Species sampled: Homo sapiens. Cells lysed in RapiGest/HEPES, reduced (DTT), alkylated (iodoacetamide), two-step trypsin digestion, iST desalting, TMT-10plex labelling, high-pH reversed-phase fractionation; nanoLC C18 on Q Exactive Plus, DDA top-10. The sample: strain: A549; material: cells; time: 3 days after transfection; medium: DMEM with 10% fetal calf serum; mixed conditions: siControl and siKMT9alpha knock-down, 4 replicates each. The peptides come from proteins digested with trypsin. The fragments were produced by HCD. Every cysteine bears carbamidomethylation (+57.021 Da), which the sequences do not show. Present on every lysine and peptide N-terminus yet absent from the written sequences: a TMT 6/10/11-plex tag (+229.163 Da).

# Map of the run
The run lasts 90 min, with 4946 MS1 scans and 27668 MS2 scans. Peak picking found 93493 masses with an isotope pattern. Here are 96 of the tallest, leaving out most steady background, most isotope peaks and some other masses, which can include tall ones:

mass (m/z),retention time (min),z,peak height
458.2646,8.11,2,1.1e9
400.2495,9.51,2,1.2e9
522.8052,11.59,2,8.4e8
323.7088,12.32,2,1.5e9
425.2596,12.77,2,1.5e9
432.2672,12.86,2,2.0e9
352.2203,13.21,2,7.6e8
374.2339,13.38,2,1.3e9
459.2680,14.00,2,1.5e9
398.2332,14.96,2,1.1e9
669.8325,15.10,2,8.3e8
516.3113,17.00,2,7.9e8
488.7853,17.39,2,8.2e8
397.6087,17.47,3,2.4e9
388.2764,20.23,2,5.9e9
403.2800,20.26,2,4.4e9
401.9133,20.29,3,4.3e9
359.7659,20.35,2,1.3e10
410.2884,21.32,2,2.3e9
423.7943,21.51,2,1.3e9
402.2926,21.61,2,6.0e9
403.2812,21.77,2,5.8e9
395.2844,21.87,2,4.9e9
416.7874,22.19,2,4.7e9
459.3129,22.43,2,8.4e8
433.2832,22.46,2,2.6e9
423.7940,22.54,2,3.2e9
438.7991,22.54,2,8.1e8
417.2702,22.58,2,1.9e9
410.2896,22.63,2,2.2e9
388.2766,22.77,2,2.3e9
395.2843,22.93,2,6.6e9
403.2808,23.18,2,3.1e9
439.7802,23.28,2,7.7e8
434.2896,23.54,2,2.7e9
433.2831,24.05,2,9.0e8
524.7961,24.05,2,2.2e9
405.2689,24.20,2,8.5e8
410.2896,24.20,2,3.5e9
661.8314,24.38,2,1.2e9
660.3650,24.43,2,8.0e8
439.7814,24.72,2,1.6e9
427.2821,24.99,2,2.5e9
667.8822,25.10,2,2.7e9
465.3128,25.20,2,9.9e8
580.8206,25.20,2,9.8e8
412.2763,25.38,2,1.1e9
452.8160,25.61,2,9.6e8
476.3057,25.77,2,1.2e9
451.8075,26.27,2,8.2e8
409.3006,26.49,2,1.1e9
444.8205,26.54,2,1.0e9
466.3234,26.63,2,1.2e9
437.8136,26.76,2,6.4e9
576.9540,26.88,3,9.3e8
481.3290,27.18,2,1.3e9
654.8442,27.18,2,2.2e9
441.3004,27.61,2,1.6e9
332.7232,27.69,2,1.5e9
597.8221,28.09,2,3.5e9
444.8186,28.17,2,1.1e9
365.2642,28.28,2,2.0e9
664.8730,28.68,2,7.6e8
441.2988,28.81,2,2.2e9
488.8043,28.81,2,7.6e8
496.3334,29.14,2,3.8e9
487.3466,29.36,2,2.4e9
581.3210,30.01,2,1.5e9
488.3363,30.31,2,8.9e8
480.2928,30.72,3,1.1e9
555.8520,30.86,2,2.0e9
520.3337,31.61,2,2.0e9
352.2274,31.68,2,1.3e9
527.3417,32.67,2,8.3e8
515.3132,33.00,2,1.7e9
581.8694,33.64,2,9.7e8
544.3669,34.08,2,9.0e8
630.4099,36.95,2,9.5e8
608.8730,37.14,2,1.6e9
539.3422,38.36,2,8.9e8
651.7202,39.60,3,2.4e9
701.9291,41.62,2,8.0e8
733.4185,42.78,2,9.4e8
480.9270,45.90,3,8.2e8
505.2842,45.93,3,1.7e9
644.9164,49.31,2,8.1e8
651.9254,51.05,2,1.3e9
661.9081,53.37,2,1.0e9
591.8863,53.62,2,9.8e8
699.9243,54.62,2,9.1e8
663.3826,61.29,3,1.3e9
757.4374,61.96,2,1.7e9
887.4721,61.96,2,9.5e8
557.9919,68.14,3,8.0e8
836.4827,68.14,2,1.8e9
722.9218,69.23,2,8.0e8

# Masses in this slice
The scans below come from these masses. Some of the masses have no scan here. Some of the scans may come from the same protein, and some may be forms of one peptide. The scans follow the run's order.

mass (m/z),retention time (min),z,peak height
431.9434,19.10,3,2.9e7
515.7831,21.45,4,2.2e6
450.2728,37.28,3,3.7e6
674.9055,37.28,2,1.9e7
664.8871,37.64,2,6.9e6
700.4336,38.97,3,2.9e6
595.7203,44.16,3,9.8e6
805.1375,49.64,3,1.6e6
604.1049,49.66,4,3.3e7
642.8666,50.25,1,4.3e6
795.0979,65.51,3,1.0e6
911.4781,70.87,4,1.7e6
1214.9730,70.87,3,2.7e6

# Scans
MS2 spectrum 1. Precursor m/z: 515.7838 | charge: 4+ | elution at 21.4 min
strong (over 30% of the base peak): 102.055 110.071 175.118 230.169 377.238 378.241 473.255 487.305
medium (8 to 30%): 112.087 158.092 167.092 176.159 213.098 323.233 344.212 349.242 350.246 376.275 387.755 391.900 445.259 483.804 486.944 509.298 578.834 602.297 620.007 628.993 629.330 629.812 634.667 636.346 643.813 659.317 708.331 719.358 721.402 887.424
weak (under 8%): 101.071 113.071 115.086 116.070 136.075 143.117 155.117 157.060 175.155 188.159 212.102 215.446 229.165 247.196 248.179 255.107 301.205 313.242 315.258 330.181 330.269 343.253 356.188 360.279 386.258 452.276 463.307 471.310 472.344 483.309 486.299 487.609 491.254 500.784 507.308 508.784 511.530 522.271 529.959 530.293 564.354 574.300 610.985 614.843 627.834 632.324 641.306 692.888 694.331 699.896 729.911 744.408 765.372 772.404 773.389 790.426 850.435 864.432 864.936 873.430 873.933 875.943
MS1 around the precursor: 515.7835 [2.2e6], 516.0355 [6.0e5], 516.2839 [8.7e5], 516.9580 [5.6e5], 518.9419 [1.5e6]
Possible peptides: {"NEEGLDRNEEIKR": "near certain"}
From: A-kinase anchor protein 1, mitochondrial (AKAP1, Q92667)
Peak identities: 175.118: y1 +R, 323.233: y3^2+ +IK, 387.755: y4^2+ +E, 452.276: y5^2+ +E, 509.298: y6^2+ +N, 391.900: y7^3+ +R, 729.911: y10^2+ +GLD, 486.944: y10^3+, 529.959: y11^3+ +E, 344.212: b1 +N, 473.255: b2 +E, 602.297: b3 +E, 659.317: b4 +G, 772.404: b5 +L, 887.424: b6 +D, 522.271: b7^2+ +R, 643.813: b9^2+ +NE, 708.331: b10^2+ +E, 158.092: y1-NH3, 500.784: y6-NH3^2+, 578.834: y7-NH3^2+, 636.346: y8-NH3^2+, 692.888: y9-NH3^2+, 721.402: y10-NH3^2+, 850.435: y12-NH3^2+, 641.306: b4-H2O, 445.259: a2, 574.300: a3, 744.408: a5, 511.530: precursor-NH3^4+, 102.055: E immonium, 112.087: R-NH3 immonium, 230.169: tag ion, 530.293: y11^3+ isotope

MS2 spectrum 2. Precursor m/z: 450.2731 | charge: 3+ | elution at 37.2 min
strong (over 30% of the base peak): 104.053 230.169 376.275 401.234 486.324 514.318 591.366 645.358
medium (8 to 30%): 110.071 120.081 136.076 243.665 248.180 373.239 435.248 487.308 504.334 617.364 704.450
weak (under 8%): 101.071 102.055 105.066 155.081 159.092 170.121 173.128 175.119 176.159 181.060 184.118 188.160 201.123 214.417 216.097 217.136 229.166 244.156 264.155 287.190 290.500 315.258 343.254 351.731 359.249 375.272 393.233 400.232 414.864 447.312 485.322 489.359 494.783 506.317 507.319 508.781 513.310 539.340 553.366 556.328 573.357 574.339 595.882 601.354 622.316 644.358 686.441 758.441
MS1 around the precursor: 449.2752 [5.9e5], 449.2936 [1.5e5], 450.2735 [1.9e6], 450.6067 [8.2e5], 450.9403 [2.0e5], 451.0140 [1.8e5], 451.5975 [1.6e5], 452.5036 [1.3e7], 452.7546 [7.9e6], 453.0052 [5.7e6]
Possible peptides: {"GNIMLSQK": "near certain"}
From: Peroxisomal multifunctional enzyme type 2 (HSD17B4, P51659)
Peak identities: 376.275: y1 +K, 504.334: y2 +Q, 591.366: y3 +S, 704.450: y4 +L, 287.190: b1 +G, 401.234: b2 +N, 514.318: b3 +I, 645.358: b4 +M, 758.441: b5 +L, 359.249: y1-NH3, 487.308: y2-NH3, 244.156: y2-NH3^2+, 573.357: y3-H2O, 574.339: y3-NH3, 686.441: y4-H2O, 373.239: a2, 486.324: a3, 617.364: a4, 173.128: internal LS-CO, 201.123: internal LS, 216.097: internal SQ, 101.071: Q immonium, 104.053: M immonium, 230.169: tag ion

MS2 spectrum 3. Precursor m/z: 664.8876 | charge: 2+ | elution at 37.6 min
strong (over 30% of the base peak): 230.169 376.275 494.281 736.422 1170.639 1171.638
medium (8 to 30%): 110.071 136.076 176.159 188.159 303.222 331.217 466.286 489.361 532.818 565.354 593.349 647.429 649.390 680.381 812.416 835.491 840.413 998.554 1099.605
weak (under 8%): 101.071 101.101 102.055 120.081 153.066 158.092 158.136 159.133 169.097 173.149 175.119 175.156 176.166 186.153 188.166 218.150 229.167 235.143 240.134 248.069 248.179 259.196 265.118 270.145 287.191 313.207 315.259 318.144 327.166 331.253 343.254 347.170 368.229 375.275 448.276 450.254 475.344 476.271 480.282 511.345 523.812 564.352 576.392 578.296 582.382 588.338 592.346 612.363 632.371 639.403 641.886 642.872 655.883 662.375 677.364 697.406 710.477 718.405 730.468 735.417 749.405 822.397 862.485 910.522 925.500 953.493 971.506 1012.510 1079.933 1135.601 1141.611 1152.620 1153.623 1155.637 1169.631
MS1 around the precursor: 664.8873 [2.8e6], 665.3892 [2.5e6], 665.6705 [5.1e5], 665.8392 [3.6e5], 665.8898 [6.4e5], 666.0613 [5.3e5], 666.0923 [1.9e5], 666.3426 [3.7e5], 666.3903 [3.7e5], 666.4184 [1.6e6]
Possible peptides: {"TYVSCLK": "near certain"}
From: A-kinase anchor protein 1, mitochondrial (AKAP1, Q92667)
Peak identities: 376.275: y1 +K, 489.361: y2 +L, 649.390: y3 +C, 736.422: y4 +S, 835.491: y5 +V, 998.554: y6 +Y, 331.217: b1 +T, 494.281: b2 +Y, 593.349: b3 +V, 680.381: b4 +S, 840.413: b5 +C, 953.493: b6 +L, 718.405: y4-H2O, 476.271: b2-H2O, 662.375: b4-H2O, 822.397: b5-H2O, 303.222: a1, 466.286: a2, 565.354: a3, 812.416: a5, 925.500: a6, 655.883: precursor-H2O^2+, 248.069: internal SC, 136.076: Y immonium, 230.169: tag ion

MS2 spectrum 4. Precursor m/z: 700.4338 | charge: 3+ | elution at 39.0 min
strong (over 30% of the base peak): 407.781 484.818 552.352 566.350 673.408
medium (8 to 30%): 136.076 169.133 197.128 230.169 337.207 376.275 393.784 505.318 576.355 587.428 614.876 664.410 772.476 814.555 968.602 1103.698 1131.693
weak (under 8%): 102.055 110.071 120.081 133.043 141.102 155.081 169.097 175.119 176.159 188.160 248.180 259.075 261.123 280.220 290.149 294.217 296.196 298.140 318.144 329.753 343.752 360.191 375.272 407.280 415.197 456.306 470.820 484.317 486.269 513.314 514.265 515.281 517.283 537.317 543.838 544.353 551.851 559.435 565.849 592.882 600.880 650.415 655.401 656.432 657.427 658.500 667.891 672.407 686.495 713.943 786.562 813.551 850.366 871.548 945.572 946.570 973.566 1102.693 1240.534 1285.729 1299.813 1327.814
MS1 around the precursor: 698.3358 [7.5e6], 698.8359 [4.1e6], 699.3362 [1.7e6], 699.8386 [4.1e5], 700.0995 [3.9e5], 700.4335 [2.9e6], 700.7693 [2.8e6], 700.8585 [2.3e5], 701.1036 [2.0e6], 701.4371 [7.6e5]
Possible peptides: {"KVQPGYPVVPAEK": "near certain"}
From: A-kinase anchor protein 1, mitochondrial (AKAP1, Q92667)
Peak identities: 376.275: y1 +K, 505.318: y2 +E, 576.355: y3 +A, 673.408: y4 +P, 337.207: y4^2+, 772.476: y5 +V, 871.548: y6 +V, 968.602: y7 +P, 1285.729: y10 +PGY, 587.428: b1 +K, 294.217: b1^2+, 686.495: b2 +V, 343.752: b2^2+, 814.555: b3 +Q, 407.781: b3^2+, 456.306: b4^2+ +P, 484.818: b5^2+ +G, 1131.693: b6 +Y, 566.350: b6^2+, 614.876: b7^2+ +P, 1327.814: b8 +V, 664.410: b8^2+, 713.943: b9^2+ +V, 655.401: y4-H2O, 559.435: a1, 658.500: a2, 786.562: a3, 1103.698: a6, 1299.813: a8, 141.102: internal PA-CO, 155.081: internal PG, 169.097: internal PA, 169.133: internal PV-CO, 197.128: internal PV, 261.123: internal YP, 296.196: internal PVV, 298.140: internal PAE, 318.144: internal PGY, 360.191: internal YPV, 415.197: internal PGYP, 514.265: internal PGYPV, 102.055: E immonium, 136.076: Y immonium, 230.169: tag ion

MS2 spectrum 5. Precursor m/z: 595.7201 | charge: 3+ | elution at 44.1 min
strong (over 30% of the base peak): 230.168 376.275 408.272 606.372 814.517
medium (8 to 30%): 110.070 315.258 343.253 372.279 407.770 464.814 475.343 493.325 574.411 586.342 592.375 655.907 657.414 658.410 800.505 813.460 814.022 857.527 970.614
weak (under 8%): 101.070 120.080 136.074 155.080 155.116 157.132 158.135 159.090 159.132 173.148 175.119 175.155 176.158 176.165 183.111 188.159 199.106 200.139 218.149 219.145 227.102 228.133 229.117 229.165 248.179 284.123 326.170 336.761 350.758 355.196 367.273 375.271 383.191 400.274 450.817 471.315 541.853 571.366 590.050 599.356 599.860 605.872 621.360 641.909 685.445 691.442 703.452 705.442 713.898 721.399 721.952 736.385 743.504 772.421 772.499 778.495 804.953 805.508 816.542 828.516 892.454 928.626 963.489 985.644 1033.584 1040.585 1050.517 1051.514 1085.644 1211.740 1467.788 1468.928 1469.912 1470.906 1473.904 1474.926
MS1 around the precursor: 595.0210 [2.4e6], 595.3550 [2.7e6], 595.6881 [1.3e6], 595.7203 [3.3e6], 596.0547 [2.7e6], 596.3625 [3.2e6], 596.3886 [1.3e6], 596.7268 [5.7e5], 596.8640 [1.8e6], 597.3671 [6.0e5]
Possible peptides: {"LKDIGPEVVK": "near certain"}
From: Peroxisomal multifunctional enzyme type 2 (HSD17B4, P51659)
Peak identities: 376.275: y1 +K, 475.343: y2 +V, 574.411: y3 +V, 703.452: y4 +E, 800.505: y5 +P, 857.527: y6 +G, 970.614: y7 +I, 1085.644: y8 +D, 721.952: y9^2+ +K, 343.253: b1 +L, 350.758: b2^2+ +K, 408.272: b3^2+ +D, 928.626: b4 +I, 464.814: b4^2+, 985.644: b5 +G, 493.325: b5^2+, 541.853: b6^2+ +P, 1211.740: b7 +E, 606.372: b7^2+, 655.907: b8^2+ +V, 705.442: b9^2+ +V, 685.445: y4-H2O, 315.258: a1, 155.080: internal GP, 199.106: internal PE-CO, 227.102: internal PE, 229.117: internal DI, 284.123: internal GPE, 326.170: internal PEV, 383.191: internal DIGP, 230.168: tag ion

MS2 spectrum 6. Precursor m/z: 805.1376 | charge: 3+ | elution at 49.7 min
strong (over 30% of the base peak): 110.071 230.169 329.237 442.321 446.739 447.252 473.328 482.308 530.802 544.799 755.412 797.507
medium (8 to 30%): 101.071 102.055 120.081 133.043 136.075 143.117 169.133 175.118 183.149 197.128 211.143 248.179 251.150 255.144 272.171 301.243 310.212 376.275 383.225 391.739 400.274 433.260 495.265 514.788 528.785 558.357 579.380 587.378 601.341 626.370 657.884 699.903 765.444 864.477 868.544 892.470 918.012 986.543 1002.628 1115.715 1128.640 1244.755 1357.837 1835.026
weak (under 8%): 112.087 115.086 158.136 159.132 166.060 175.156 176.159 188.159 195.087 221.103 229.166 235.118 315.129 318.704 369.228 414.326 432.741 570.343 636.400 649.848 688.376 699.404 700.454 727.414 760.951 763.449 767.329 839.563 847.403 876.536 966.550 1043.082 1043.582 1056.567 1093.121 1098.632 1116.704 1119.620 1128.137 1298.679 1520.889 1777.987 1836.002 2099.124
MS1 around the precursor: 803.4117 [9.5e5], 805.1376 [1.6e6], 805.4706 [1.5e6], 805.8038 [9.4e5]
Possible peptides: {"VLHGEQYLELYKPLPR": "near certain"}
From: Peroxisomal multifunctional enzyme type 2 (HSD17B4, P51659)
Peak identities: 175.118: y1 +R, 272.171: y2 +P, 482.308: y4 +PL, 839.563: y5 +K, 1002.628: y6 +Y, 1115.715: y7 +L, 558.357: y7^2+, 1244.755: y8 +E, 1357.837: y9 +L, 1520.889: y10 +Y, 760.951: y10^2+, 1777.987: y12 +EQ, 1835.026: y13 +G, 918.012: y13^2+, 986.543: y14^2+ +H, 1043.082: y15^2+ +L, 329.237: b1 +V, 442.321: b2 +L, 579.380: b3 +H, 636.400: b4 +G, 318.704: b4^2+, 765.444: b5 +E, 383.225: b5^2+, 447.252: b6^2+ +Q, 1056.567: b7 +Y, 528.785: b7^2+, 1298.679: b9 +LE, 649.848: b9^2+, 966.550: b12^2+ +LYK, 255.144: y2-NH3, 301.243: a1, 414.326: a2, 315.129: internal GEQ, 763.449: internal ELYK, 101.071: Q immonium, 102.055: E immonium, 110.071: H immonium, 112.087: R-NH3 immonium, 136.075: Y immonium, 230.169: tag ion, 1043.582: y15^2+ isotope

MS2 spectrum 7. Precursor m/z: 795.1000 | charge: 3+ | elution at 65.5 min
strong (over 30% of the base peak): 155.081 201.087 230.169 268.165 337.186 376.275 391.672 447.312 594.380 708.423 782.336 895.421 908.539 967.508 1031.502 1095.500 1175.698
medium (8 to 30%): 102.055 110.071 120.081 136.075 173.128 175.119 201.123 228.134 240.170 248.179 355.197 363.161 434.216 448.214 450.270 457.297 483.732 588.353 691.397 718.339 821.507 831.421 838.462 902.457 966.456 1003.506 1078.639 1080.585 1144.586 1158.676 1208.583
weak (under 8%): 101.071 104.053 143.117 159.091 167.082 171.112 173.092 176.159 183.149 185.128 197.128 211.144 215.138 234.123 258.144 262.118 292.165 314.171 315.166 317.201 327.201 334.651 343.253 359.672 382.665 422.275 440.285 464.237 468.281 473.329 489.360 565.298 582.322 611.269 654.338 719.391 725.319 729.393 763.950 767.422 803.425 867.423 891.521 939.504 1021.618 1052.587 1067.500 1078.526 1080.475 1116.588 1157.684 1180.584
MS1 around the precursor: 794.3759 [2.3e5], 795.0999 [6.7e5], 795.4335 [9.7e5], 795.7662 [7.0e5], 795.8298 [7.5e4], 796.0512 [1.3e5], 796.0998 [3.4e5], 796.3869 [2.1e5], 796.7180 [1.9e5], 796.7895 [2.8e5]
Possible peptides: {"SM(ox)M(ox)GGGLAEIPGLSINFAK": "near certain"}
From: Peroxisomal multifunctional enzyme type 2 (HSD17B4, P51659)
Peak identities: 376.275: y1 +K, 447.312: y2 +A, 594.380: y3 +F, 708.423: y4 +N, 821.507: y5 +I, 908.539: y6 +S, 1021.618: y7 +L, 1078.639: y8 +G, 1175.698: y9 +P, 588.353: y9^2+, 317.201: b1 +S, 464.237: b2 +M(ox), 611.269: b3 +M(ox), 725.319: b5 +GG, 782.336: b6 +G, 895.421: b7 +L, 966.456: b8 +A, 1095.500: b9 +E, 1208.583: b10 +I, 691.397: y4-NH3, 891.521: y6-NH3, 1157.684: y9-H2O, 1158.676: y9-NH3, 718.339: b6-CH4SO, 831.421: b7-CH4SO, 902.457: b8-CH4SO, 1031.502: b9-CH4SO, 1144.586: b10-CH4SO, 867.423: a7, 1067.500: a9, 1180.584: a10, 143.117: internal GL-CO, 155.081: internal PG, 171.112: internal GL, 173.092: internal AE-CO, 173.128: internal LS-CO, 183.149: internal IP-CO, 185.128: internal LA, 201.087: internal AE, 201.123: internal LS, 211.144: internal IP, 228.134: internal IN, 234.123: internal NF-CO, 258.144: internal GLS, 262.118: internal NF, 268.165: internal IPG, 314.171: internal LAE, 315.166: internal SIN, 355.197: internal PGLS, 468.281: internal PGLSI, 582.322: internal PGLSIN, 102.055: E immonium, 104.053: M immonium, 120.081: F immonium, 230.169: tag ion

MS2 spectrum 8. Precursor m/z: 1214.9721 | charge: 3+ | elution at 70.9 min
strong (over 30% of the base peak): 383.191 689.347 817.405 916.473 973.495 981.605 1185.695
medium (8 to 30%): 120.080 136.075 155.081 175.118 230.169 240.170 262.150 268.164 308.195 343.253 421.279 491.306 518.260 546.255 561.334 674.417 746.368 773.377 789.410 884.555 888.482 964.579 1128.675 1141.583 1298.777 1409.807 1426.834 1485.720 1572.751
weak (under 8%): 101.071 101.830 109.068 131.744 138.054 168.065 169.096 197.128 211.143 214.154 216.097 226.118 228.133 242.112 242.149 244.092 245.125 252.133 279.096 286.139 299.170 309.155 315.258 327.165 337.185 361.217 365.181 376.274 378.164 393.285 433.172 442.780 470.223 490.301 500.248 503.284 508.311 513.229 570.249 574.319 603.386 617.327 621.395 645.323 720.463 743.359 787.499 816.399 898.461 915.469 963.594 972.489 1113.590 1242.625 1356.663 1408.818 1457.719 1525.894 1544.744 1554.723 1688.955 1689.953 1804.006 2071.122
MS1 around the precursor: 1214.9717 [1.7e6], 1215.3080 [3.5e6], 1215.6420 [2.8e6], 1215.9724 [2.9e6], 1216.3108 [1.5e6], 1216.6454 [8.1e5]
Possible peptides: {"LCADGAVGPATNESPGIDYVQIGFPPLLSIVSR": "near certain"}
From: Gem-associated protein 2 (GEMIN2, O14893)
Peak identities: 175.118: y1 +R, 262.150: y2 +S, 361.217: y3 +V, 561.334: y5 +SI, 674.417: y6 +L, 787.499: y7 +L, 884.555: y8 +P, 442.780: y8^2+, 981.605: y9 +P, 491.306: y9^2+, 1128.675: y10 +F, 1185.695: y11 +G, 1298.777: y12 +I, 1426.834: y13 +Q, 1525.894: y14 +V, 1688.955: y15 +Y, 1804.006: y16 +D, 343.253: b1 +L, 503.284: b2 +C, 574.319: b3 +A, 689.347: b4 +D, 746.368: b5 +G, 817.405: b6 +A, 916.473: b7 +V, 973.495: b8 +G, 1141.583: b10 +PA, 1242.625: b11 +T, 1356.663: b12 +N, 1485.720: b13 +E, 1572.751: b14 +S, 245.125: y2-NH3, 963.594: y9-H2O, 964.579: y9-NH3, 1408.818: y13-H2O, 1409.807: y13-NH3, 898.461: b7-H2O, 1554.723: b14-H2O, 315.258: a1, 789.410: a6, 888.482: a7, 1113.590: a10, 1457.719: a13, 1544.744: a14, 155.081: internal GP, 169.096: internal PA, 211.143: internal PL, 214.154: internal QI-CO, 216.097: internal TN, 226.118: internal GPA, 228.133: internal VQ, 242.112: internal SPG, 242.149: internal QI, 244.092: internal NE, 268.164: internal PGI, 279.096: internal DY, 286.139: internal GID, 299.170: internal QIG, 308.195: internal PPL, 327.165: internal GPAT, 378.164: internal DYV, 383.191: internal PGID, 421.279: internal PPLL, 508.311: internal PPLLS, 513.229: internal PATNE, 546.255: internal PGIDY, 621.395: internal PPLLSI, 645.323: internal PGIDYV, 101.071: Q immonium, 120.080: F immonium, 136.075: Y immonium, 230.169: tag ion

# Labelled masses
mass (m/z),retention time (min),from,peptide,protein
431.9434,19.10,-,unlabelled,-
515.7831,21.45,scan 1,NEEGLDRNEEIKR,AKAP1
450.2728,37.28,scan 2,GNIMLSQK,HSD17B4
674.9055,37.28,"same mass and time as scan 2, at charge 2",GNIMLSQK,HSD17B4
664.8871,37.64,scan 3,TYVSCLK,AKAP1
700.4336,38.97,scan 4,KVQPGYPVVPAEK,AKAP1
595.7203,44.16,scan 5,LKDIGPEVVK,HSD17B4
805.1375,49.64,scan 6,VLHGEQYLELYKPLPR,HSD17B4
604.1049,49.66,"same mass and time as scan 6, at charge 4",VLHGEQYLELYKPLPR,HSD17B4
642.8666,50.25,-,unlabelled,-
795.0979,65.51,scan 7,SM(ox)M(ox)GGGLAEIPGLSINFAK,HSD17B4
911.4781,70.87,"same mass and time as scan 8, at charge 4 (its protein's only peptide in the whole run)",LCADGAVGPATNESPGIDYVQIGFPPLLSIVSR,GEMIN2 (rests on one peptide)
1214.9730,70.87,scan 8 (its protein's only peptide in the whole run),LCADGAVGPATNESPGIDYVQIGFPPLLSIVSR,GEMIN2 (rests on one peptide)

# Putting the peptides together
- Scans 1, 3 and 4: 3 peptides of A-kinase anchor protein 1, mitochondrial (AKAP1, Q92667). These scans cover residues 177-189, 334-346 and 434-440 of its 903 residues.
- Scans 2, 5, 6 and 7: 4 peptides of Peroxisomal multifunctional enzyme type 2 (HSD17B4, P51659). These scans cover residues 385-419, 635-644 and 718-725 of its 736 residues.